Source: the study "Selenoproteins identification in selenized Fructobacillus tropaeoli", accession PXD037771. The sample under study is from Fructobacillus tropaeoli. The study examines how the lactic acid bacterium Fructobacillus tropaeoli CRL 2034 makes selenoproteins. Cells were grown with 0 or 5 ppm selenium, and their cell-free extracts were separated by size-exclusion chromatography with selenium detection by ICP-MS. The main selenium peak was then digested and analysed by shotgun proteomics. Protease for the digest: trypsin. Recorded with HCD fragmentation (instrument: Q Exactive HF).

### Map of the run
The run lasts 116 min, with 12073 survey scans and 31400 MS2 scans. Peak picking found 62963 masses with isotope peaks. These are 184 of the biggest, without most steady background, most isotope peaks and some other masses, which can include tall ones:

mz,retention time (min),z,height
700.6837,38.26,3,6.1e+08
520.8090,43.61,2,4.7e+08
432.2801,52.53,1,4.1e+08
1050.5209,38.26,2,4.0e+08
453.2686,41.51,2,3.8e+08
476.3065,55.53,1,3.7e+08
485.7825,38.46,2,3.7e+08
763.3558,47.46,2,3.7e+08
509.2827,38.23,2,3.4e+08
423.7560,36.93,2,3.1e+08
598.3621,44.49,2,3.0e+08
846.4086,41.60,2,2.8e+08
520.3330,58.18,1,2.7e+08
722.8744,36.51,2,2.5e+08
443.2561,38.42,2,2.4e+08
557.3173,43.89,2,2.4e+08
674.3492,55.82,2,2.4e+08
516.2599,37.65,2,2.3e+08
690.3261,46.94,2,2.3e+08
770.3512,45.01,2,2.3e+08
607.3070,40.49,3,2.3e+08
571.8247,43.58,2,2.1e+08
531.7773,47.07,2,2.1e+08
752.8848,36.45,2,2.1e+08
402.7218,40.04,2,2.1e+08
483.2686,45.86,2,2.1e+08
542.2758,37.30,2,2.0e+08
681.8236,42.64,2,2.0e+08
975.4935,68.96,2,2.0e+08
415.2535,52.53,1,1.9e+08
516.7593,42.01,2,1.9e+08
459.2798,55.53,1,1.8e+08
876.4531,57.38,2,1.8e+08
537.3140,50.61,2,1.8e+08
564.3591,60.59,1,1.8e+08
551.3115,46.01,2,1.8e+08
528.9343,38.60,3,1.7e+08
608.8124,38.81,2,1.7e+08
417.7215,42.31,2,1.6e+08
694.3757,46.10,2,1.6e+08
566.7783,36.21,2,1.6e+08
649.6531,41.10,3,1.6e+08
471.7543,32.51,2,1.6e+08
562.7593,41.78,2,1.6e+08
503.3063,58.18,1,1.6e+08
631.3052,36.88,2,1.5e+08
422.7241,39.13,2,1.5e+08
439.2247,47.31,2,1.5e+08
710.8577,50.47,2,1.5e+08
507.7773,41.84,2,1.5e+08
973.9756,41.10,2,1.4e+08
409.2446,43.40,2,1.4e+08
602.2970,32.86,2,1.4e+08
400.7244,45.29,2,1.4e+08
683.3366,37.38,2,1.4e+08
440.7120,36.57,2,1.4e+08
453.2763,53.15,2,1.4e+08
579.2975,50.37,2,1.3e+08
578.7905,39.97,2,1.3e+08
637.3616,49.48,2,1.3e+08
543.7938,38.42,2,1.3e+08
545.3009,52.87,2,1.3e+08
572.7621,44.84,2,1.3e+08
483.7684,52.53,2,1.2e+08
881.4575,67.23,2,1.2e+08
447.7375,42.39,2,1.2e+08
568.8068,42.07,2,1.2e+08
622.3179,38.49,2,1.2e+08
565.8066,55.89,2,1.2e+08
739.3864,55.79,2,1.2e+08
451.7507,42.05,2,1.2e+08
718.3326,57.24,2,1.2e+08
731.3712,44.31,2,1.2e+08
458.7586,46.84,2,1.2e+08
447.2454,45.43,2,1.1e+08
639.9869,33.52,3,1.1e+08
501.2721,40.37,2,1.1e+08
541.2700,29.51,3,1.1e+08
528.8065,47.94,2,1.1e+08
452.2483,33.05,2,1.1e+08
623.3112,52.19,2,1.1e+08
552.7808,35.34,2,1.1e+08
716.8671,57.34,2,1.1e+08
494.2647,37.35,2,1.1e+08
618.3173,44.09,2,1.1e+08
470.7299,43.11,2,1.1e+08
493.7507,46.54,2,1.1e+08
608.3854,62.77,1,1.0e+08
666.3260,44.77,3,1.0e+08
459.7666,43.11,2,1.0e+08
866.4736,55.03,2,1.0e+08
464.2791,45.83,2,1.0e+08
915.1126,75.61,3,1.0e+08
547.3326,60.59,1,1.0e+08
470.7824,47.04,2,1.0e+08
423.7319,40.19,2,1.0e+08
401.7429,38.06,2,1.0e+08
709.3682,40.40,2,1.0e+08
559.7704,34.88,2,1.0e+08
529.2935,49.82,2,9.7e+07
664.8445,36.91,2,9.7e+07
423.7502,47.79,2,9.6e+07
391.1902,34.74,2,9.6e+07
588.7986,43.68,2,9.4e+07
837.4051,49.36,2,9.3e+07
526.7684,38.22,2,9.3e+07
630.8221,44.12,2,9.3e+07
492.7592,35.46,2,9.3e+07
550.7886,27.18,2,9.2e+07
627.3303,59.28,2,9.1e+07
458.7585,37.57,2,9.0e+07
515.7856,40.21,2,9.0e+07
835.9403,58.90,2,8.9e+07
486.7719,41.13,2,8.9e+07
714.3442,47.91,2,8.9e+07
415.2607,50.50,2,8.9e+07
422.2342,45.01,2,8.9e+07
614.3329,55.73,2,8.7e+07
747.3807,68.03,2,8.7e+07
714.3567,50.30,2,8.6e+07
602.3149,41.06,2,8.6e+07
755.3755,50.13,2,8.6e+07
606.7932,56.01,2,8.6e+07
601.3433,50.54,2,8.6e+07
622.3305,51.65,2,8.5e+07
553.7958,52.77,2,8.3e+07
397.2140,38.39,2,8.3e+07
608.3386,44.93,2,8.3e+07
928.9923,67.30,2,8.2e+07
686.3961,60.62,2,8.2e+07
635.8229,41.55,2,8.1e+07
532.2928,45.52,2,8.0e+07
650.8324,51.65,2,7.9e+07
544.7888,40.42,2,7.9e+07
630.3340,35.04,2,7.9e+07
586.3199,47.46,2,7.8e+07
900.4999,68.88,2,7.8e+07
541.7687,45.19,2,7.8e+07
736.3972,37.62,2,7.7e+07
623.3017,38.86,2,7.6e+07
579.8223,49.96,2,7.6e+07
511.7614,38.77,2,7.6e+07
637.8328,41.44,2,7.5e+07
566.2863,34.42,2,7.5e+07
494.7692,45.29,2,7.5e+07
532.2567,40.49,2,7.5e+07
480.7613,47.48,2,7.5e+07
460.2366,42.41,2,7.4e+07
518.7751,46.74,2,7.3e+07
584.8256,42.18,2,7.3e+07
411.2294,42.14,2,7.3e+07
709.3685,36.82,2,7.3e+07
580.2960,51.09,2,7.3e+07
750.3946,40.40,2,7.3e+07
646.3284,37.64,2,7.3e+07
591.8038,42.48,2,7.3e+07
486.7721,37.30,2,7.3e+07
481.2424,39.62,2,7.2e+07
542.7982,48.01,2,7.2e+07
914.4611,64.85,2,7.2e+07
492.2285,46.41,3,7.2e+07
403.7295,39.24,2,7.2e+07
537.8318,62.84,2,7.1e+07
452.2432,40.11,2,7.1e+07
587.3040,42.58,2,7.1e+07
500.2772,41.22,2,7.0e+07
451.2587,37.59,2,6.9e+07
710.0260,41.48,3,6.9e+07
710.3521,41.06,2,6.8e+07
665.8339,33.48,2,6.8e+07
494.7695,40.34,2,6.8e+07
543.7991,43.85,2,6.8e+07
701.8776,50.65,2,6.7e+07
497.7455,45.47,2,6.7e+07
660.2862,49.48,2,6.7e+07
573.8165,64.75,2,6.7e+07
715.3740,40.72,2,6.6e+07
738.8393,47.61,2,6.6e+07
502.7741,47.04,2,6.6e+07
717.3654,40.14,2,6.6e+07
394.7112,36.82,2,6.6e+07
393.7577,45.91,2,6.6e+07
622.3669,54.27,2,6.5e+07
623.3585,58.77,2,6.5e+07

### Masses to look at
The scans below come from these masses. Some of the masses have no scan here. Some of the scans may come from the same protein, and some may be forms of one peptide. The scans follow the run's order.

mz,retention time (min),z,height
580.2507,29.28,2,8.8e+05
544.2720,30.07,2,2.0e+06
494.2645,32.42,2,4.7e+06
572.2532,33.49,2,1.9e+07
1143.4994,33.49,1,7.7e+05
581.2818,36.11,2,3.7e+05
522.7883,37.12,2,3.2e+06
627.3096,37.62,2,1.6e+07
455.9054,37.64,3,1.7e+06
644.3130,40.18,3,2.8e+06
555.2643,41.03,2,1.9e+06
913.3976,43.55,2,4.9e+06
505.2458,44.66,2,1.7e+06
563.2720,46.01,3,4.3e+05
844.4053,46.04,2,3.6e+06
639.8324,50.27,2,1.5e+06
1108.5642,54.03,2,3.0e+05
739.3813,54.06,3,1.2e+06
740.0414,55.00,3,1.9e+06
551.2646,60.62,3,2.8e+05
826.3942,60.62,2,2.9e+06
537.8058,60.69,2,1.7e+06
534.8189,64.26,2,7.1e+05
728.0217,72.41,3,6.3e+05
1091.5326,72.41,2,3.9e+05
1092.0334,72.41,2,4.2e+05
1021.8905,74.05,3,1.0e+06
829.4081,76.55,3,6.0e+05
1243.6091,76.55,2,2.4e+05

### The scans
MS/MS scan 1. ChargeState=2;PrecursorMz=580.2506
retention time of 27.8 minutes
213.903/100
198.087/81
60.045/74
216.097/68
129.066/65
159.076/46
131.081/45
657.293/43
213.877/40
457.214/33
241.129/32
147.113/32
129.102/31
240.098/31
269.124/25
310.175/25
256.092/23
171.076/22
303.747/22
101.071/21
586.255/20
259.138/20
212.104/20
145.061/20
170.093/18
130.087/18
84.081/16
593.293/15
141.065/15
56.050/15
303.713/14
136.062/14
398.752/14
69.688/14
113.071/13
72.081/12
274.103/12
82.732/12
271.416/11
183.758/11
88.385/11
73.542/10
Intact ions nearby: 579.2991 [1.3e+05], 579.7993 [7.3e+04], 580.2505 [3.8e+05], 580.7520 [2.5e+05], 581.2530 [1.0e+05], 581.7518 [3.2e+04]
Peptide matches:
#1 AGSADTAEM[Oxidation]YK (confident, 99%)
Protein: Small ribosomal subunit protein bS20 (rpsT, A0A3F3H206)
Fragment ions: 198.087 [b3-H2O], 60.045 [imm(S)], 216.097 [b3], 129.066 [b2], 657.293 [y5], 457.214 [y3], 147.113 [y1], 129.102 [y1-H2O], 269.124 [b4-H2O], 310.175 [y2], 256.092 [internal-SAD-H2O], 101.071 [a2], 586.255 [y4], 130.087 [y1-NH3], 84.081 [imm(K-NH3)], 593.293 [y5-CH4SO], 274.103 [internal-SAD]

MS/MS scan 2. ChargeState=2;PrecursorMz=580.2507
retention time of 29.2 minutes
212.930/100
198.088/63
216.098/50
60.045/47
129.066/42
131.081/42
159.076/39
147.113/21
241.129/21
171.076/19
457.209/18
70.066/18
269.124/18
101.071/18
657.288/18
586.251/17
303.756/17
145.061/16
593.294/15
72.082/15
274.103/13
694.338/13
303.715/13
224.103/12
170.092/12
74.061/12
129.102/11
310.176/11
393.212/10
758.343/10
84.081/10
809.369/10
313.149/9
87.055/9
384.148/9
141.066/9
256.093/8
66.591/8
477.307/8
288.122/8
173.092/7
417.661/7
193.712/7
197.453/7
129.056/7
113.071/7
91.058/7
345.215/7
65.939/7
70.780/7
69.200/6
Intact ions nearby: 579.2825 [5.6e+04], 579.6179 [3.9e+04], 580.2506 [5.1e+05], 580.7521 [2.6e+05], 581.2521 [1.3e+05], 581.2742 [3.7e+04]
Same precursor as scan 1. Recurring here: scan 1's b2, b3, y1, y2, y3, y4 and y5.
Peptide matches:
#1 AGSADTAEM[Oxidation]YK (confident, 99%)
Protein: Small ribosomal subunit protein bS20 (rpsT, A0A3F3H206)
Fragment ions: 198.088 [b3-H2O], 216.098 [b3], 60.045 [imm(S)], 129.066 [b2], 147.113 [y1], 457.209 [y3], 269.124 [b4-H2O], 101.071 [a2], 657.288 [y5], 586.251 [y4], 593.294 [y5-CH4SO], 274.103 [internal-SAD], 694.338 [y6-CH4SO], 74.061 [imm(T)], 129.102 [y1-H2O], 310.176 [y2], 393.212 [y3-CH4SO], 758.343 [y6], 84.081 [imm(K-NH3)], 809.369 [y7-CH4SO], 384.148 [b5-H2O], 256.093 [internal-SAD-H2O]

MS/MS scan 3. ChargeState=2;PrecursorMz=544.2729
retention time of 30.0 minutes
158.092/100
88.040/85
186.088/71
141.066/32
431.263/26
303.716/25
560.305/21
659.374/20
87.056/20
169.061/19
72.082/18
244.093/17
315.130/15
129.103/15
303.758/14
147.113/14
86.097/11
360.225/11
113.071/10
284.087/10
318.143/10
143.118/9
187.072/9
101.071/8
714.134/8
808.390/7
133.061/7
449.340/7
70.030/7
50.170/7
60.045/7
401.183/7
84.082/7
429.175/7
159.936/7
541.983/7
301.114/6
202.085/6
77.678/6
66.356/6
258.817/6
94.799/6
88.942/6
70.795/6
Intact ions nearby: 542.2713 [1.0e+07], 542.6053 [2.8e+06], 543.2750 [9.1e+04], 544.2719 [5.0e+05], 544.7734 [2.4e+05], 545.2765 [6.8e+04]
Peptide matches:
#1 NADQVEANVK (confident, 99%)
Protein: Aldo/keto reductase family (PdxI) (R53137_KAKDMLNK_00488, A0ABM9MRF0)
Fragment ions: 158.092 [a2], 88.040 [imm(D)], 186.088 [b2], 431.263 [y4], 560.305 [y5], 659.374 [y6], 87.056 [a1], 169.061 [b2-NH3], 72.082 [imm(V)], 244.093 [internal-DQ], 315.130 [internal-ADQ], 129.103 [y1-H2O], 147.113 [y1], 360.225 [y3], 284.087 [b3-NH3], 187.072 [internal-AD], 101.071 [imm(Q)], 84.082 [imm(K-NH3)], 429.175 [b4], 301.114 [b3]

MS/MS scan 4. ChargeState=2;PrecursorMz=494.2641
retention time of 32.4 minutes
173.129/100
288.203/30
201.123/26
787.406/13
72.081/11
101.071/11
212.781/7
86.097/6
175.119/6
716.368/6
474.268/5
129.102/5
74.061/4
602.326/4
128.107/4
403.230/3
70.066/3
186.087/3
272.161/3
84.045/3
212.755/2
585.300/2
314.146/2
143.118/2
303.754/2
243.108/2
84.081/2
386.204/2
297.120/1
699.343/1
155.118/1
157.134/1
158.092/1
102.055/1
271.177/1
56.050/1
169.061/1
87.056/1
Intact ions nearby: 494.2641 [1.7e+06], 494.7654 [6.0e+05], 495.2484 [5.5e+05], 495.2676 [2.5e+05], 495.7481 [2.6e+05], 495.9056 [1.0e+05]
Peptide matches:
#1 TVANQADLR (confident, 99%)
Protein: S1-C subfamily (R53137_KAKDMLNK_01440, A0ABN9YYB7)
Fragment ions: 173.129 [a2], 288.203 [y2], 201.123 [b2], 787.406 [y7], 72.081 [imm(V)], 101.071 [imm(Q)], 86.097 [imm(L/I)], 175.119 [y1], 716.368 [y6], 474.268 [y4], 74.061 [a1], 602.326 [y5], 403.230 [y3], 186.087 [internal-AN], 272.161 [b3], 84.045 [imm(Q-NH3)], 585.300 [b6], 314.146 [internal-ANQ], 243.108 [internal-NQ], 386.204 [b4], 699.343 [y6-NH3], 158.092 [y1-NH3], 271.177 [y2-NH3], 87.056 [imm(N)]

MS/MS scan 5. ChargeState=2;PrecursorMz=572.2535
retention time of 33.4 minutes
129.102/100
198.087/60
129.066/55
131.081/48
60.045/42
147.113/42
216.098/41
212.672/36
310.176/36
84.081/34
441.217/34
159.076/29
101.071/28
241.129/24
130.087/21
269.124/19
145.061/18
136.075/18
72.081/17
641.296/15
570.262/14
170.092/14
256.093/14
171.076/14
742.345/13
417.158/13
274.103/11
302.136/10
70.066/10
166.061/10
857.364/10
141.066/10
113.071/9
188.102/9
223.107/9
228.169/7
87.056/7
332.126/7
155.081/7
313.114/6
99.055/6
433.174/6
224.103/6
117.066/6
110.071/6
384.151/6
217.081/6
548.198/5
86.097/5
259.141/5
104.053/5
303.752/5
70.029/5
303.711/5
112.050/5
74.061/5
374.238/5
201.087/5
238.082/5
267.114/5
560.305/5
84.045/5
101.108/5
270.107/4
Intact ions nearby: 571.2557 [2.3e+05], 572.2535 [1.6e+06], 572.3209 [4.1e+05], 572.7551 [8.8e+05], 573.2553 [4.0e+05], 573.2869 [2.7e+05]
Against scan 1, the neutral mass is about 15.99 Da lighter. Shared peaks include that scan's b2, b3, y1 and y2. Shifted by that mass: that scan's y3 to 441.217, y4 to 570.262, y5 to 641.296.
Peptide matches:
#1 AGSADTAEMYK (confident, 99%)
Protein: Small ribosomal subunit protein bS20 (rpsT, A0A3F3H206)
Fragment ions: 129.102 [y1-H2O], 198.087 [b3-H2O], 129.066 [b2], 131.081 [internal-SA-CO], 60.045 [imm(S)], 147.113 [y1], 216.098 [b3], 310.176 [y2], 84.081 [imm(K-NH3)], 441.217 [y3], 159.076 [internal-SA], 101.071 [a2], 130.087 [y1-NH3], 269.124 [b4-H2O], 145.061 [internal-GS], 136.075 [imm(Y)], 641.296 [y5], 570.262 [y4], 256.093 [internal-SAD-H2O], 742.345 [y6], 417.158 [internal-DTAE], 274.103 [internal-SAD], 302.136 [internal-TAE], 857.364 [y7], 141.066 [internal-SA-H2O], 188.102 [a3], 332.126 [internal-AEM], 433.174 [internal-TAEM], 117.066 [internal-GS-CO], 384.151 [b5-H2O], 217.081 [internal-DT], 104.053 [imm(M)], 74.061 [imm(T)], 201.087 [internal-AE], 84.045 [imm(E-H2O)], 101.108 [imm(K)]

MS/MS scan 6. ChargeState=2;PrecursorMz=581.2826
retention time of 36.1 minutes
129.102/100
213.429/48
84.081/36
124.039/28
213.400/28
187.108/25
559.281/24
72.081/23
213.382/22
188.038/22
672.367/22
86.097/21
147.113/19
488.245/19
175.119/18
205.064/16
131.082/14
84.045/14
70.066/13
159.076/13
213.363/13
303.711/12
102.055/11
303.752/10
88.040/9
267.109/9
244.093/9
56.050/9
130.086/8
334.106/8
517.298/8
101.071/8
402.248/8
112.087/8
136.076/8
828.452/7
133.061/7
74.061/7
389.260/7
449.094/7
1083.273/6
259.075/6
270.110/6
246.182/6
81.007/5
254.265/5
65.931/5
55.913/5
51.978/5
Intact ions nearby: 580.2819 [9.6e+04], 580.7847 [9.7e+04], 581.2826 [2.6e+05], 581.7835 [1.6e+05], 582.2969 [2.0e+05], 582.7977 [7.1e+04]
Peptide matches:
#1 GM[Oxidation]EGVIAPSER (confident, 99%)
Protein: Glycosyltransferase involved in cell wall bisynthesis (RfaB) (R53137_KAKDMLNK_01353, A0ABN9YXG9)
Fragment ions: 559.281 [y5], 72.081 [imm(V)], 672.367 [y6], 86.097 [imm(L/I)], 488.245 [y4], 175.119 [y1], 205.064 [b2], 84.045 [imm(E-H2O)], 70.066 [imm(P)], 102.055 [imm(E)], 334.106 [b3], 112.087 [imm(R-NH3)], 828.452 [y8], 270.110 [b3-CH4SO]

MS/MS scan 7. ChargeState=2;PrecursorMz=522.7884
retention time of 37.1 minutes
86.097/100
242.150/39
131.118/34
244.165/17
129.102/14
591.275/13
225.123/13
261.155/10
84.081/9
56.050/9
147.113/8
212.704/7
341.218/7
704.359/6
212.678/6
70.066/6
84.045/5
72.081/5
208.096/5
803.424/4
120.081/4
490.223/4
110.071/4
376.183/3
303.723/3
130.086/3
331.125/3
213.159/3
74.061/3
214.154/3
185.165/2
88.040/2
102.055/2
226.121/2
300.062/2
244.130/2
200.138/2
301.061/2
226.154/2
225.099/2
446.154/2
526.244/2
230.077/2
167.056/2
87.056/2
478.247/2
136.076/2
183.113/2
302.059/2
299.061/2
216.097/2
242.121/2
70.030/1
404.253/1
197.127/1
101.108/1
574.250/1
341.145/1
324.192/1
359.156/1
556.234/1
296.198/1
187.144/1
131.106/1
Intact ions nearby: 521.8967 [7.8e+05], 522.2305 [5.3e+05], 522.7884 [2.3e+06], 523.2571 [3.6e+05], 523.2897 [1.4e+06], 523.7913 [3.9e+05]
Peptide matches:
#1 LQVITNDNK (confident, 99%)
Protein: S1-C subfamily (R53137_KAKDMLNK_01440, A0ABN9YYB7)
Fragment ions: 86.097 [imm(L/I)], 242.150 [b2], 129.102 [y1-H2O], 591.275 [y5], 225.123 [b2-NH3], 261.155 [y2], 84.081 [imm(K-NH3)], 147.113 [y1], 341.218 [b3], 704.359 [y6], 84.045 [imm(Q-NH3)], 72.081 [imm(V)], 803.424 [y7], 490.223 [y4], 376.183 [y3], 130.086 [y1-NH3], 331.125 [internal-TND], 213.159 [internal-VI], 74.061 [imm(T)], 214.154 [a2], 185.165 [internal-VI-CO], 88.040 [imm(D)], 244.130 [y2-NH3], 230.077 [internal-ND], 87.056 [imm(N)], 216.097 [internal-TN], 101.108 [imm(K)], 574.250 [y5-NH3], 324.192 [b3-NH3], 359.156 [y3-NH3]

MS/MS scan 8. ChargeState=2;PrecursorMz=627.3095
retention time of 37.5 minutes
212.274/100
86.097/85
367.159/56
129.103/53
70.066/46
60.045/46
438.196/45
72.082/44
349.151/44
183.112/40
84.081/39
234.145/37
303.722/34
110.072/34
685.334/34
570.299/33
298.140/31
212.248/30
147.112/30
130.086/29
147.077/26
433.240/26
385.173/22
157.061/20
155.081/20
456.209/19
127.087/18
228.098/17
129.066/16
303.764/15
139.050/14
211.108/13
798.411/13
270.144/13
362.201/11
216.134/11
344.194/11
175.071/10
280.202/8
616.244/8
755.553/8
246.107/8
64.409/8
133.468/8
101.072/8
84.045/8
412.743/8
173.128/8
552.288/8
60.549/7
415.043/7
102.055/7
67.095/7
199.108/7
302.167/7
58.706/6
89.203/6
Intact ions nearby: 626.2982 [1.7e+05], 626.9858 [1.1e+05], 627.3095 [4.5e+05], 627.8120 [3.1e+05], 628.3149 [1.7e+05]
Peptide matches:
#1 [Gln->pyro-Glu]-QVSSAIDHAQSK (confident, 99%)
Protein: Small ribosomal subunit protein bS20 (rpsT, A0A3F3H206)
Fragment ions: 86.097 [imm(L/I)], 367.159 [b4-H2O], 129.103 [y1-H2O], 60.045 [imm(S)], 438.196 [b5-H2O], 72.082 [imm(V)], 183.112 [a2], 84.081 [imm(K-NH3)], 234.145 [y2], 110.072 [imm(H)], 570.299 [y5], 298.140 [b3], 147.112 [y1], 130.086 [y1-NH3], 147.077 [internal-SS-CO], 433.240 [y4], 385.173 [b4], 157.061 [internal-SS-H2O], 456.209 [b5], 228.098 [internal-SSA-H2O], 211.108 [b2], 798.411 [y7], 270.144 [a3], 362.201 [y3], 216.134 [y2-H2O], 344.194 [y3-H2O], 175.071 [internal-SS], 246.107 [internal-SSA], 101.072 [imm(Q)], 84.045 [a1], 552.288 [y5-H2O]

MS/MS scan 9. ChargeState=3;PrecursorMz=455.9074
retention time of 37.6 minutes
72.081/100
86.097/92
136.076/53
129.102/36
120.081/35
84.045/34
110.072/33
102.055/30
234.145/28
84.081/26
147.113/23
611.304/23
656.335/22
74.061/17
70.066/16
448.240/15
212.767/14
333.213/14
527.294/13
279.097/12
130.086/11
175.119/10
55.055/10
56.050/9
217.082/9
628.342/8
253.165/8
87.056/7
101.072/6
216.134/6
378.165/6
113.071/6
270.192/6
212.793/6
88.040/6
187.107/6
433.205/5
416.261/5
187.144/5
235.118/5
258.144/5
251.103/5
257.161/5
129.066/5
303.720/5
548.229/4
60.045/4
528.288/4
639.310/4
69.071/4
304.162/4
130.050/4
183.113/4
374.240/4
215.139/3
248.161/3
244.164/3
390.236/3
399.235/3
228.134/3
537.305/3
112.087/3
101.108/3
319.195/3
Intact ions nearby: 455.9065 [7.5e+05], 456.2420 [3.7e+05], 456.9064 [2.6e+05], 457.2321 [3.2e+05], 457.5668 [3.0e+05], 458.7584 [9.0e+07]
Peptide matches:
#1 LREQEVYDVSK (confident, 99%)
Protein: DUF421 family (YcaP) (FTRO_0040530, A0A3F3HFV4)
Fragment ions: 72.081 [imm(V)], 86.097 [imm(L/I)], 136.076 [imm(Y)], 129.102 [y1-H2O], 84.045 [imm(E-H2O)], 102.055 [imm(E)], 234.145 [y2], 84.081 [imm(K-NH3)], 147.113 [y1], 611.304 [y5], 656.335 [b5], 74.061 [y1^2], 448.240 [y4], 333.213 [y3], 527.294 [b4], 279.097 [internal-YD], 130.086 [y1-NH3], 628.342 [a5], 253.165 [b2-NH3], 101.072 [imm(Q)], 216.134 [y2-H2O], 378.165 [internal-VYD], 270.192 [b2], 88.040 [imm(D)], 187.107 [internal-VS], 251.103 [internal-YD-CO], 60.045 [imm(S)], 639.310 [b5-NH3], 399.235 [b3], 112.087 [imm(R-NH3)], 101.108 [imm(K)]

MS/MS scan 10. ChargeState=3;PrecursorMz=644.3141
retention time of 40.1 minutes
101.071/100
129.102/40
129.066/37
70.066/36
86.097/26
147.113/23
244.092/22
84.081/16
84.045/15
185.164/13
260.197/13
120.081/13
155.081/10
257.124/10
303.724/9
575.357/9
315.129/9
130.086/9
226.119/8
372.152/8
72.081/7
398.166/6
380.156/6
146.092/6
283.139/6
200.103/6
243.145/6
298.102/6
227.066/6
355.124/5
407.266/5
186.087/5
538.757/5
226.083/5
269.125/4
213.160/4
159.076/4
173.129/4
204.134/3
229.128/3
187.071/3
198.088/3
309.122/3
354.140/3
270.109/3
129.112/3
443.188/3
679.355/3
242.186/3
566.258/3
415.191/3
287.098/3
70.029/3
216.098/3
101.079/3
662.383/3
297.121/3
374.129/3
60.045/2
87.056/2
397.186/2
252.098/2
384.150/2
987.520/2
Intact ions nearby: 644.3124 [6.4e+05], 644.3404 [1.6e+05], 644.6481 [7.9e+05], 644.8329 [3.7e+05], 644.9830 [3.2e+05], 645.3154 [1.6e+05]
Peptide matches:
#1 GAQDASN[Deamidated]GNKPNNSPAFLK (likely, 70%)
#2 GAQDASNGN[Deamidated]KPNNSPAFLK (unlikely, 15%)
Protein: Aldo/keto reductase family (PdxI) (R53137_KAKDMLNK_00488, A0ABM9MRF0)
Fragment ions, taking the likeliest candidate: 101.071 [a2], 129.102 [y1-H2O], 129.066 [b2], 70.066 [imm(P)], 86.097 [imm(L/I)], 147.113 [y1], 244.092 [internal-QD], 84.081 [imm(K-NH3)], 84.045 [imm(Q-NH3)], 260.197 [y2], 120.081 [imm(F)], 257.124 [b3], 575.357 [y5], 315.129 [internal-AQD], 130.086 [y1-NH3], 372.152 [b4], 200.103 [internal-AQ], 243.145 [internal-NK], 355.124 [b4-NH3], 407.266 [y3], 159.076 [internal-AS], 204.134 [y3^2], 229.128 [a3], 187.071 [internal-DA], 354.140 [b4-H2O], 443.188 [b5], 242.186 [y2-H2O], 415.191 [a5], 287.098 [internal-N[Deamidated]GN], 216.098 [internal-QD-CO], 662.383 [y6], 374.129 [internal-SN[Deamidated]GN], 60.045 [imm(S)], 87.056 [imm(N)], 987.520 [y9]

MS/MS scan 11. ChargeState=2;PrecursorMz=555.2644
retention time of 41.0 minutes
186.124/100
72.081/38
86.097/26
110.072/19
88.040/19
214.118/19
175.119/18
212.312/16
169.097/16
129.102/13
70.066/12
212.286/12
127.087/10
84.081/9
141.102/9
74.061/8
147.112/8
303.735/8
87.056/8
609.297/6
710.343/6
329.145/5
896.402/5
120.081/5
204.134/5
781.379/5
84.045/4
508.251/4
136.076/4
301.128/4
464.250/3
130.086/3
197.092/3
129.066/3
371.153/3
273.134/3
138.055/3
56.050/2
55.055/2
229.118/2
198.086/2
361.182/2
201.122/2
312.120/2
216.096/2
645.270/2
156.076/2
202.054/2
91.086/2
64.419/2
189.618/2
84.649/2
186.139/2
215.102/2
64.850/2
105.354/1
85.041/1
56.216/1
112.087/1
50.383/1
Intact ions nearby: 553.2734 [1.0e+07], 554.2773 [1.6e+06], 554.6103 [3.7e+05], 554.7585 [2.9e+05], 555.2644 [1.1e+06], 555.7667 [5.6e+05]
Peptide matches:
#1 NVDATTFADR (confident, 99%)
Protein: Glycosyltransferase involved in cell wall bisynthesis (RfaB) (R53137_KAKDMLNK_01353, A0ABN9YXG9)
Fragment ions: 186.124 [a2], 72.081 [imm(V)], 88.040 [imm(D)], 214.118 [b2], 175.119 [y1], 74.061 [imm(T)], 87.056 [a1], 609.297 [y5], 710.343 [y6], 329.145 [b3], 896.402 [y8], 120.081 [imm(F)], 781.379 [y7], 508.251 [y4], 197.092 [b2-NH3], 361.182 [y3], 312.120 [b3-NH3], 215.102 [internal-VD], 112.087 [imm(R-NH3)]

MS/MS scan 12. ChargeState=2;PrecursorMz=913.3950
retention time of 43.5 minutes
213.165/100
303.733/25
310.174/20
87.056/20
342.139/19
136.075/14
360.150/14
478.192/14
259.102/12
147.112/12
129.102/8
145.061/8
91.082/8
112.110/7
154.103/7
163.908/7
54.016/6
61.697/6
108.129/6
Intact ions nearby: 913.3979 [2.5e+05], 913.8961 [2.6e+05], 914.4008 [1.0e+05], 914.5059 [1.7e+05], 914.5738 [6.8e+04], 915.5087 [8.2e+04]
Peptide matches:
#1 SGNTYNESSEGSGFVYK (probable, 90%)
Protein: S1-C subfamily (R53137_KAKDMLNK_01440, A0ABN9YYB7)
Fragment ions: 310.174 [y2], 87.056 [imm(N)], 342.139 [b4-H2O], 136.075 [imm(Y)], 360.150 [b4], 259.102 [b3], 147.112 [y1], 129.102 [y1-H2O], 145.061 [b2]

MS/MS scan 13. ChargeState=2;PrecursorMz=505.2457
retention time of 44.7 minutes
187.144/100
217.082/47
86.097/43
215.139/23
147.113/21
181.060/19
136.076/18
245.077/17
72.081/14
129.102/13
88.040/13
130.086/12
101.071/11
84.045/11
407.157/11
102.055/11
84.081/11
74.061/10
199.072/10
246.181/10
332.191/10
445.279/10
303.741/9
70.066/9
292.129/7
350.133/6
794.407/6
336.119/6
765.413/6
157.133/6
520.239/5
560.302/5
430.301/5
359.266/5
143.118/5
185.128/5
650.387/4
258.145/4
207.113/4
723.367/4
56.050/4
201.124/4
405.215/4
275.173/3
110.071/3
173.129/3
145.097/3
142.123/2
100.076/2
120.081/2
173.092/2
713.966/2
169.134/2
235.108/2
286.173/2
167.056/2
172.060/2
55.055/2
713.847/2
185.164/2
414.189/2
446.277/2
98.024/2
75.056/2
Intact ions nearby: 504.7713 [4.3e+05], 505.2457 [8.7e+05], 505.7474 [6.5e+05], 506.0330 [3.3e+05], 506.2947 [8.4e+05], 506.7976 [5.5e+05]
Peptide matches:
#1 DEDGYALVK (confident, 99%)
Protein: Aldo/keto reductase family (PdxI) (R53137_KAKDMLNK_00488, A0ABM9MRF0)
Fragment ions: 217.082 [a2], 86.097 [imm(L/I)], 147.113 [y1], 136.076 [imm(Y)], 245.077 [b2], 72.081 [imm(V)], 129.102 [y1-H2O], 88.040 [a1], 130.086 [y1-NH3], 84.045 [imm(E-H2O)], 407.157 [internal-DGYA], 102.055 [imm(E)], 84.081 [imm(K-NH3)], 246.181 [y2], 292.129 [internal-GYA], 336.119 [internal-DGY], 765.413 [y7], 430.301 [y4], 359.266 [y3], 650.387 [y6], 405.215 [internal-GYAL]

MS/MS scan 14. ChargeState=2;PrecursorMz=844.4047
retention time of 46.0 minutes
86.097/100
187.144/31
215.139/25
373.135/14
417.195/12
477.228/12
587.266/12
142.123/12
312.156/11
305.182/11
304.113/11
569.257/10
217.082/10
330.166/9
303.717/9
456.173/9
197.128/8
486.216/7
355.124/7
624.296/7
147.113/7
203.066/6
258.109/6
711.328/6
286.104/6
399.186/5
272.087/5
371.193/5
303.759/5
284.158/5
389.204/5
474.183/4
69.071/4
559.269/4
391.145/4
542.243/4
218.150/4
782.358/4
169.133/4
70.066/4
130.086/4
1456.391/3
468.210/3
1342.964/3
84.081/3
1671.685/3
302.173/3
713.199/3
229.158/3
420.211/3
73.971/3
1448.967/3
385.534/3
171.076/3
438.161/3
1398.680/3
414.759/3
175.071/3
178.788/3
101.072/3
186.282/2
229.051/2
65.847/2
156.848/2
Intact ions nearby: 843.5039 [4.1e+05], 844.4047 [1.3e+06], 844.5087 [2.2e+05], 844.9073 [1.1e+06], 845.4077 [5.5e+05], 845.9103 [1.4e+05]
Peptide matches:
#1 ITDSSTISTASFGDSAK (confident, 99%)
Protein: S1-C subfamily (R53137_KAKDMLNK_01440, A0ABN9YYB7)
Fragment ions: 86.097 [imm(L/I)], 187.144 [a2], 215.139 [b2], 417.195 [b4], 477.228 [y5], 587.266 [b6-H2O], 312.156 [b3-H2O], 305.182 [y3], 304.113 [internal-TDS], 217.082 [internal-TD], 330.166 [b3], 197.128 [b2-H2O], 486.216 [b5-H2O], 624.296 [y6], 147.113 [y1], 203.066 [internal-DS], 711.328 [y7], 286.104 [internal-TDS-H2O], 399.186 [b4-H2O], 389.204 [a4], 391.145 [internal-TDSS], 218.150 [y2], 782.358 [y8], 130.086 [y1-NH3], 84.081 [imm(K-NH3)], 302.173 [a3], 420.211 [y4], 175.071 [internal-SS]

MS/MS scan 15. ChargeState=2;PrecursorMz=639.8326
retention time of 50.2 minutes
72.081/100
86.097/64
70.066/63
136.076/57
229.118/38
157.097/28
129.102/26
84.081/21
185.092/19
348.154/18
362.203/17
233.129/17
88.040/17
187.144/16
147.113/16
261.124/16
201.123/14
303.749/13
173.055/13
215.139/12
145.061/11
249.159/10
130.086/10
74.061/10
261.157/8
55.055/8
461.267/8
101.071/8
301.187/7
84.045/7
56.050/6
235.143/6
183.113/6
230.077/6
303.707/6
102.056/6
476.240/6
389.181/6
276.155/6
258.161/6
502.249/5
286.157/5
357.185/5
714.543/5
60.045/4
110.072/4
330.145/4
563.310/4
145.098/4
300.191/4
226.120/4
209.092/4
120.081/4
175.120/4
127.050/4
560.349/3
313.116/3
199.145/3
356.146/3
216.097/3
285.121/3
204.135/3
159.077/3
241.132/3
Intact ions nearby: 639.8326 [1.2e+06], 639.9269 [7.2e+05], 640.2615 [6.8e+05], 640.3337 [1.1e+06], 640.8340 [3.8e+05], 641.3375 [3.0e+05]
Peptide matches:
#1 SPYLEEVVTNK (confident, 99%)
Protein: Glycosyltransferase involved in cell wall bisynthesis (RfaB) (R53137_KAKDMLNK_01353, A0ABN9YXG9)
Fragment ions: 72.081 [imm(V)], 86.097 [imm(L/I)], 70.066 [imm(P)], 136.076 [imm(Y)], 229.118 [internal-EV], 157.097 [a2], 129.102 [y1-H2O], 84.081 [imm(K-NH3)], 185.092 [b2], 348.154 [b3], 362.203 [y3], 233.129 [internal-PY-CO], 147.113 [y1], 261.124 [internal-PY], 201.123 [internal-VT], 130.086 [y1-NH3], 74.061 [imm(T)], 261.157 [y2], 461.267 [y4], 84.045 [imm(E-H2O)], 183.113 [internal-VT-H2O], 102.056 [imm(E)], 60.045 [a1], 330.145 [b3-H2O], 300.191 [internal-VVT], 560.349 [y5], 199.145 [internal-VV], 216.097 [internal-TN]

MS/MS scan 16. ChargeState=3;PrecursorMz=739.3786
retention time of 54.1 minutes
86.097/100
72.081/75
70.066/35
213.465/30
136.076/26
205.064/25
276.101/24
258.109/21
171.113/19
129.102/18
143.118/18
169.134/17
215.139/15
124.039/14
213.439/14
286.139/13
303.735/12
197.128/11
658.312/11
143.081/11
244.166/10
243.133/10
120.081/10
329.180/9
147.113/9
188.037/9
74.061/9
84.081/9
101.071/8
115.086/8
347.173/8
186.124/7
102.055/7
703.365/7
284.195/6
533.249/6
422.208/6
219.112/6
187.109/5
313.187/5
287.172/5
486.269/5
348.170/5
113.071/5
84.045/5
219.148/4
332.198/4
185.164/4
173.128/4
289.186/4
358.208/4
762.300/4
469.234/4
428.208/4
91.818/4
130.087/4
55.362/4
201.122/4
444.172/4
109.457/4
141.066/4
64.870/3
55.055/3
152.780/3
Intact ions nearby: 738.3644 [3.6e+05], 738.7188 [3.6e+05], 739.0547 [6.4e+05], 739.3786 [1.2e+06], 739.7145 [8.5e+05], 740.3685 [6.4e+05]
Peptide matches:
#1 AVIEQNGQLTVIEYGDQNPK (probable, 90%)
Protein: DUF421 family (YcaP) (FTRO_0040530, A0A3F3HFV4)
Fragment ions: 86.097 [imm(L/I)], 72.081 [imm(V)], 70.066 [imm(P)], 136.076 [imm(Y)], 258.109 [internal-EQ], 171.113 [b2], 129.102 [y1-H2O], 143.118 [a2], 215.139 [internal-LT], 197.128 [internal-LT-H2O], 658.312 [y6], 244.166 [y2], 243.133 [internal-IE], 147.113 [y1], 74.061 [y1^2], 84.081 [imm(K-NH3)], 101.071 [imm(Q)], 102.055 [imm(E)], 284.195 [b3], 486.269 [y4], 84.045 [imm(E-H2O)], 173.128 [internal-TV-CO], 358.208 [y3], 469.234 [y4-NH3], 130.087 [y1-NH3], 201.122 [internal-TV]

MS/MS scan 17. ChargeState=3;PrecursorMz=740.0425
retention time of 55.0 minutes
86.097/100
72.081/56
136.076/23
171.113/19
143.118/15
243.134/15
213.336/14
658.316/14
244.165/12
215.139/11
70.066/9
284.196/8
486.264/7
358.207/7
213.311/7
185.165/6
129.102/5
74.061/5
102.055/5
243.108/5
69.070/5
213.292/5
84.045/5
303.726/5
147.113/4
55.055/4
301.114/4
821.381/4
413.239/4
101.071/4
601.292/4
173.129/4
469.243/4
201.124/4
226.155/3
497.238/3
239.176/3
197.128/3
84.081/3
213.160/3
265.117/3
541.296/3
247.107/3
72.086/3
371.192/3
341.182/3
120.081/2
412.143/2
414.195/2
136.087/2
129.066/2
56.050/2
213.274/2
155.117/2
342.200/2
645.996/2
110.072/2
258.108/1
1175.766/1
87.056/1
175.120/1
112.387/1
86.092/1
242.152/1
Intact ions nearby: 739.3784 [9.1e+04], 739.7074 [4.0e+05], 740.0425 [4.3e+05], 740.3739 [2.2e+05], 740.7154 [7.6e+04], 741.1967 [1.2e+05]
Peptide matches:
#1 AVIEQN[Deamidated]GQLTVIEYGDQNPK selected as M+1 (likely, 80%)
#2 AVIEQNGQ[Deamidated]LTVIEYGDQNPK selected as M+1 (unlikely, 5%)
Protein: DUF421 family (YcaP) (FTRO_0040530, A0A3F3HFV4)
Fragment ions, taking the likeliest candidate: 86.097 [imm(L/I)], 72.081 [imm(V)], 136.076 [imm(Y)], 171.113 [b2], 143.118 [a2], 243.134 [internal-IE], 658.316 [y6], 244.165 [y2], 215.139 [internal-LT], 70.066 [imm(P)], 284.196 [b3], 486.264 [y4], 358.207 [y3], 185.165 [internal-VI-CO], 129.102 [y1-H2O], 74.061 [y1^2], 102.055 [imm(E)], 243.108 [internal-QN], 84.045 [imm(E-H2O)], 147.113 [y1], 301.114 [internal-QN[Deamidated]G], 821.381 [y7], 413.239 [b4], 101.071 [imm(Q)], 601.292 [y5], 173.129 [internal-TV-CO], 469.243 [y4-NH3], 201.124 [internal-TV], 226.155 [y2-H2O], 197.128 [internal-LT-H2O], 84.081 [imm(K-NH3)], 213.160 [internal-VI], 541.296 [b5], 371.192 [internal-IEQ], 341.182 [y3-NH3], 414.195 [internal-N[Deamidated]GQL], 342.200 [internal-VIE], 258.108 [internal-EQ], 87.056 [imm(N)]

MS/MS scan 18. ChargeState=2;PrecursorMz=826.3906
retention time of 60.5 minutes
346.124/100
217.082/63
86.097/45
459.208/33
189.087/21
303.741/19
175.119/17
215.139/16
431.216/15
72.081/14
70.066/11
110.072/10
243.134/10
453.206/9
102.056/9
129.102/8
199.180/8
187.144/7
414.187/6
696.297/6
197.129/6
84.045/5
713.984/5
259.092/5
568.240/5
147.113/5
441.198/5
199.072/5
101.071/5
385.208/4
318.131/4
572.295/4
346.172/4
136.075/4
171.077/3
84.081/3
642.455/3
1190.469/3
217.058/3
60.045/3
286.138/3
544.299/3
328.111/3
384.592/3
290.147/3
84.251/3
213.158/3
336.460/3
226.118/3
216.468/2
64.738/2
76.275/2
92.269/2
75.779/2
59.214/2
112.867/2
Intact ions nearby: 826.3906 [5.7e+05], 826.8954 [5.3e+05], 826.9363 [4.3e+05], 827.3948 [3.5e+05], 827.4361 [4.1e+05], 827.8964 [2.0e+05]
Peptide matches:
#1 SEEIIGDVIQDYDR (confident, 99%)
Protein: Aldo/keto reductase family (PdxI) (R53137_KAKDMLNK_00488, A0ABM9MRF0)
Fragment ions: 346.124 [b3], 217.082 [b2], 86.097 [imm(L/I)], 459.208 [b4], 189.087 [a2], 175.119 [y1], 215.139 [internal-EI-CO], 431.216 [a4], 72.081 [imm(V)], 243.134 [internal-EI], 453.206 [y3], 102.056 [imm(E)], 696.297 [y5], 84.045 [imm(E-H2O)], 259.092 [internal-EE], 568.240 [y4], 441.198 [b4-H2O], 199.072 [b2-H2O], 101.071 [imm(Q)], 385.208 [internal-IGDV], 318.131 [a3], 572.295 [b5], 136.075 [imm(Y)], 60.045 [a1], 286.138 [internal-IGD], 544.299 [a5], 328.111 [b3-H2O], 290.147 [y2], 213.158 [internal-VI]

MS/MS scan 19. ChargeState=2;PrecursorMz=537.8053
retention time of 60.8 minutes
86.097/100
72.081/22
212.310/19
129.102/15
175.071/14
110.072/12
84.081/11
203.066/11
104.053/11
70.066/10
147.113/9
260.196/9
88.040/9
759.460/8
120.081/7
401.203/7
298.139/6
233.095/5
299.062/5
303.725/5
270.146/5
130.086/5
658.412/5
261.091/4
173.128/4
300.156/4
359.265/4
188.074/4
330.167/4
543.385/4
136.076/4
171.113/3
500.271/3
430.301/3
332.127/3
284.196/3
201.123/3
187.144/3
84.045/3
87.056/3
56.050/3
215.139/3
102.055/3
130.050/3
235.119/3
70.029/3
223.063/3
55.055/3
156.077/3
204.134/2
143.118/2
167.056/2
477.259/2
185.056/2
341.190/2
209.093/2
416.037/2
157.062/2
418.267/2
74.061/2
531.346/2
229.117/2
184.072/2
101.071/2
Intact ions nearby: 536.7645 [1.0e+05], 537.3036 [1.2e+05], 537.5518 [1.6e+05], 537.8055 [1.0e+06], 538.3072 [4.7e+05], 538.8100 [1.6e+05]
Peptide matches:
#1 DSLTDLAVLK (confident, 99%)
Protein: S1-C subfamily (R53137_KAKDMLNK_01440, A0ABN9YYB7)
Fragment ions: 86.097 [imm(L/I)], 72.081 [imm(V)], 129.102 [y1-H2O], 175.071 [a2], 84.081 [imm(K-NH3)], 203.066 [b2], 147.113 [y1], 260.196 [y2], 88.040 [a1], 759.460 [y7], 401.203 [internal-TDLA], 298.139 [b3-H2O], 130.086 [y1-NH3], 658.412 [y6], 173.128 [internal-SL-CO], 300.156 [internal-DLA], 359.265 [y3], 330.167 [internal-LTD], 543.385 [y5], 171.113 [internal-AV], 430.301 [y4], 284.196 [internal-LAV], 201.123 [internal-SL], 187.144 [internal-LT-CO], 215.139 [internal-LT], 143.118 [internal-AV-CO], 185.056 [b2-H2O], 74.061 [imm(T)], 229.117 [internal-DL]

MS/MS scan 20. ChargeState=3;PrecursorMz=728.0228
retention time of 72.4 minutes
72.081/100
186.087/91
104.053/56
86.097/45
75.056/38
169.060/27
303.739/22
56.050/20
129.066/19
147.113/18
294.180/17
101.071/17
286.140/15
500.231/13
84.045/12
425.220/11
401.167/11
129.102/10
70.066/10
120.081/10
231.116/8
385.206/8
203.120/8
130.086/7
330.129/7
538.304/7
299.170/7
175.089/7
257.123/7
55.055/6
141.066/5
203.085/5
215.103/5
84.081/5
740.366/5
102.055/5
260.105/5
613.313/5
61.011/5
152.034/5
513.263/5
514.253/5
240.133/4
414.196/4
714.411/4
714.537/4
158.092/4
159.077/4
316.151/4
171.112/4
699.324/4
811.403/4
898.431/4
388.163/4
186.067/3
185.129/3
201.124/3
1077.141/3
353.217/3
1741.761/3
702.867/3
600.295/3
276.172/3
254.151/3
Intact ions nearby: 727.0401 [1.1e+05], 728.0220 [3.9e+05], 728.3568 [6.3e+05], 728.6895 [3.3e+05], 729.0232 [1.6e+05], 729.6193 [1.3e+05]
Peptide matches:
#1 GQIDVDAVVMAGQSASDLMFK (confident, 99%)
Protein: DUF421 family (YcaP) (FTRO_0040530, A0A3F3HFV4)
Fragment ions: 72.081 [imm(V)], 186.087 [b2], 104.053 [imm(M)], 86.097 [imm(L/I)], 169.060 [b2-NH3], 129.066 [internal-AG], 147.113 [y1], 294.180 [y2], 101.071 [imm(Q)], 286.140 [internal-VDA], 84.045 [imm(Q-NH3)], 425.220 [y3], 401.167 [internal-DVDA], 129.102 [y1-H2O], 120.081 [imm(F)], 231.116 [internal-VM], 385.206 [internal-VDAV], 203.120 [internal-VM-CO], 130.086 [y1-NH3], 330.129 [internal-DVD], 538.304 [y4], 299.170 [b3], 175.089 [internal-MA-CO], 257.123 [internal-AGQ], 141.066 [internal-SA-H2O], 203.085 [internal-MA], 215.103 [internal-DV], 84.081 [imm(K-NH3)], 740.366 [y6], 260.105 [internal-MAG], 513.263 [b5], 414.196 [b4], 158.092 [a2], 159.077 [internal-SA], 316.151 [internal-SDL], 171.112 [internal-AV], 699.324 [b7], 811.403 [y7], 898.431 [y8], 388.163 [internal-MAGQ], 276.172 [y2-H2O]

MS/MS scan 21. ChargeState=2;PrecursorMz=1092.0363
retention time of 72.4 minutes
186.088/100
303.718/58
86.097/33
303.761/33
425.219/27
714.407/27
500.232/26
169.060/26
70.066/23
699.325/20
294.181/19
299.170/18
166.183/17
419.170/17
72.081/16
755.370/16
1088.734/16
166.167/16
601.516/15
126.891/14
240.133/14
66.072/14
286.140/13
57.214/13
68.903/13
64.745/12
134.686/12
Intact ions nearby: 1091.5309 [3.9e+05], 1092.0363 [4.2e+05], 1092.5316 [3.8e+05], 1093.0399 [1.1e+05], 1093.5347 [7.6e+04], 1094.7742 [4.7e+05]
Peptide matches:
#1 GQIDVDAVVMAGQSASDLMFK selected as M+1 (likely, 80%)
Protein: DUF421 family (YcaP) (FTRO_0040530, A0A3F3HFV4), if the peptide is right
Fragment ions: 186.088 [b2], 86.097 [imm(L/I)], 425.219 [y3], 169.060 [b2-NH3], 699.325 [b7], 294.181 [y2], 299.170 [b3], 72.081 [imm(V)], 286.140 [internal-VDA]

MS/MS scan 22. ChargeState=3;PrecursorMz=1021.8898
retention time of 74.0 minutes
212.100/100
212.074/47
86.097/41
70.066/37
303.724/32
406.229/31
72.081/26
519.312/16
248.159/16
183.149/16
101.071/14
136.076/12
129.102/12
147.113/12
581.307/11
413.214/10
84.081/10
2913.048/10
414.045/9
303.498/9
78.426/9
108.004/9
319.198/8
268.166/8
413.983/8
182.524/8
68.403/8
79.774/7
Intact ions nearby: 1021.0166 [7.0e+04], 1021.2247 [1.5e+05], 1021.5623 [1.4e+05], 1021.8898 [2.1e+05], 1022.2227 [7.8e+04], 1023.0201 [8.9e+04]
Peptide matches:
#1 ISVGQQVLAIGSPLGSQYASSVTEGIISATK selected as M+2 (possible, 60%)
Protein: S1-C subfamily (R53137_KAKDMLNK_01440, A0ABN9YYB7), if the peptide is right
Fragment ions: 86.097 [imm(L/I)], 70.066 [imm(P)], 406.229 [y4], 72.081 [imm(V)], 519.312 [y5], 248.159 [y2], 101.071 [imm(Q)], 136.076 [imm(Y)], 129.102 [y1-H2O], 147.113 [y1], 413.214 [internal-VGQQ], 84.081 [imm(K-NH3)], 319.198 [y3], 268.166 [internal-PLG]

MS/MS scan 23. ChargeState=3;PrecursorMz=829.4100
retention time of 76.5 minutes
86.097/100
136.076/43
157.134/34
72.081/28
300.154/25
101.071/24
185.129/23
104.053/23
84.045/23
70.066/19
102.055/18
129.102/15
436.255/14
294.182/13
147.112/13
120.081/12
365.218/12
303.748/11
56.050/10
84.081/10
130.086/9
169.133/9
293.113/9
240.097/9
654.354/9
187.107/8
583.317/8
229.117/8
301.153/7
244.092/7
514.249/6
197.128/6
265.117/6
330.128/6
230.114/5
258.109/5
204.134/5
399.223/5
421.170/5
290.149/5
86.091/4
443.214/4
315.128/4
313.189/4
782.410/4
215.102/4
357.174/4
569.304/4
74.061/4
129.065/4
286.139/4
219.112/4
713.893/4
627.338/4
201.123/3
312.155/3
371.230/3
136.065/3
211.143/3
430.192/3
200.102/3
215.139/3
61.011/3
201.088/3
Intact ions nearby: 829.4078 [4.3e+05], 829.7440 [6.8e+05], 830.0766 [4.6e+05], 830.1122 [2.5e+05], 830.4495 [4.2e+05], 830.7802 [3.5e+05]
Peptide matches:
#1 ALDVDLTQAEYEQIDQAFAAFK (confident, 99%)
Protein: Aldo/keto reductase family (PdxI) (R53137_KAKDMLNK_00488, A0ABM9MRF0)
Fragment ions: 86.097 [imm(L/I)], 136.076 [imm(Y)], 157.134 [a2], 72.081 [imm(V)], 300.154 [b3], 101.071 [imm(Q)], 185.129 [b2], 84.045 [imm(E-H2O)], 102.055 [imm(E)], 129.102 [y1-H2O], 436.255 [y4], 294.182 [y2], 147.112 [y1], 120.081 [imm(F)], 365.218 [y3], 84.081 [imm(K-NH3)], 130.086 [y1-NH3], 293.113 [internal-EY], 240.097 [internal-EQ-H2O], 654.354 [y6], 187.107 [internal-DV-CO], 583.317 [y5], 229.117 [internal-LD], 244.092 [internal-DQ], 514.249 [b5], 197.128 [internal-LT-H2O], 265.117 [internal-EY-CO], 330.128 [internal-DVD], 230.114 [internal-TQ], 258.109 [internal-EQ], 399.223 [b4], 421.170 [internal-YEQ], 290.149 [internal-AFA], 443.214 [internal-LDVD], 315.128 [internal-DQA], 782.410 [y7], 215.102 [internal-DV], 357.174 [internal-QID], 74.061 [y1^2], 219.112 [internal-AF], 627.338 [b6], 201.123 [internal-LD-CO], 371.230 [a4], 430.192 [internal-TQAE], 200.102 [internal-QA], 215.139 [internal-LT], 201.088 [internal-AE]

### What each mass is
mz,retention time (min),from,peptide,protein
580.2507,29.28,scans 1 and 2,AGSADTAEM[Oxidation]YK,rpsT
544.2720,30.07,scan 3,NADQVEANVK,Aldo/keto reductase family (PdxI) (A0ABM9MRF0)
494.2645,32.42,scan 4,TVANQADLR,S1-C subfamily (A0ABN9YYB7)
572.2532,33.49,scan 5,AGSADTAEMYK,rpsT
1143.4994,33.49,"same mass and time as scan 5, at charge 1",AGSADTAEMYK,rpsT
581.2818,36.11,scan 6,GM[Oxidation]EGVIAPSER,Glycosyltransferase involved in cell wall bisynthesis (RfaB) (A0ABN9YXG9)
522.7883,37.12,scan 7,LQVITNDNK,S1-C subfamily (A0ABN9YYB7)
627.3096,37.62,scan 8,[Gln->pyro-Glu]-QVSSAIDHAQSK,rpsT
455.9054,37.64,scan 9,LREQEVYDVSK,DUF421 family (YcaP) (A0A3F3HFV4)
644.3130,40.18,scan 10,GAQDASN[Deamidated]GNKPNNSPAFLK (uncertain),Aldo/keto reductase family (PdxI) (A0ABM9MRF0)
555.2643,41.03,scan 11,NVDATTFADR,Glycosyltransferase involved in cell wall bisynthesis (RfaB) (A0ABN9YXG9)
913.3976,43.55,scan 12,SGNTYNESSEGSGFVYK,S1-C subfamily (A0ABN9YYB7)
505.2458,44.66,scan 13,DEDGYALVK,Aldo/keto reductase family (PdxI) (A0ABM9MRF0)
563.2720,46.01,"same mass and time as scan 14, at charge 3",ITDSSTISTASFGDSAK,S1-C subfamily (A0ABN9YYB7)
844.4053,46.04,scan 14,ITDSSTISTASFGDSAK,S1-C subfamily (A0ABN9YYB7)
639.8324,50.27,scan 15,SPYLEEVVTNK,Glycosyltransferase involved in cell wall bisynthesis (RfaB) (A0ABN9YXG9)
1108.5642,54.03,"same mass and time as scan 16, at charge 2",AVIEQNGQLTVIEYGDQNPK,DUF421 family (YcaP) (A0A3F3HFV4)
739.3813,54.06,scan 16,AVIEQNGQLTVIEYGDQNPK,DUF421 family (YcaP) (A0A3F3HFV4)
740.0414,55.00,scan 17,AVIEQN[Deamidated]GQLTVIEYGDQNPK selected as M+1 (uncertain),DUF421 family (YcaP) (A0A3F3HFV4)
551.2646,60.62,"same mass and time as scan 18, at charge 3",SEEIIGDVIQDYDR,Aldo/keto reductase family (PdxI) (A0ABM9MRF0)
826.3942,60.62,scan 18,SEEIIGDVIQDYDR,Aldo/keto reductase family (PdxI) (A0ABM9MRF0)
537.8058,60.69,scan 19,DSLTDLAVLK,S1-C subfamily (A0ABN9YYB7)
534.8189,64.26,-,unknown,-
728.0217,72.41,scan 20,GQIDVDAVVMAGQSASDLMFK,DUF421 family (YcaP) (A0A3F3HFV4)
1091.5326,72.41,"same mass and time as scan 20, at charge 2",GQIDVDAVVMAGQSASDLMFK,DUF421 family (YcaP) (A0A3F3HFV4)
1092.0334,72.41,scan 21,GQIDVDAVVMAGQSASDLMFK selected as M+1 (uncertain),"DUF421 family (YcaP) (A0A3F3HFV4), if the peptide is right"
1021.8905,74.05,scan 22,ISVGQQVLAIGSPLGSQYASSVTEGIISATK selected as M+2 (uncertain),"S1-C subfamily (A0ABN9YYB7), if the peptide is right"
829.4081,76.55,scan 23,ALDVDLTQAEYEQIDQAFAAFK,Aldo/keto reductase family (PdxI) (A0ABM9MRF0)
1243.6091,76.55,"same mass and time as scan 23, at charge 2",ALDVDLTQAEYEQIDQAFAAFK,Aldo/keto reductase family (PdxI) (A0ABM9MRF0)

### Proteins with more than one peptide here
- Scans 1, 2, 5 and 8: 2 peptides of Small ribosomal subunit protein bS20 (rpsT, A0A3F3H206). These scans cover residues 41-63 of its 83 residues.
- Scans 3, 10, 13, 18 and 23: 5 peptides of Aldo/keto reductase family (PdxI) (R53137_KAKDMLNK_00488, A0ABM9MRF0). These scans cover residues 35-43, 64-77, 86-104 and 276-307 of its 307 residues.
- Scans 4, 7, 12, 14 and 19: 5 peptides of S1-C subfamily (R53137_KAKDMLNK_01440, A0ABN9YYB7). These scans cover residues 76-92, 113-121, 131-157 and 334-342 of its 377 residues. Scan 22 may belong here too.
- Scans 6, 11 and 15: 3 peptides of Glycosyltransferase involved in cell wall bisynthesis (RfaB) (R53137_KAKDMLNK_01353, A0ABN9YXG9). These scans cover residues 149-159, 309-319 and 357-366 of its 409 residues.
- Scans 9, 16, 17 and 20: 3 peptides of DUF421 family (YcaP) (FTRO_0040530, A0A3F3HFV4). These scans cover residues 101-132 and 136-155 of its 216 residues. Scan 21 may belong here too.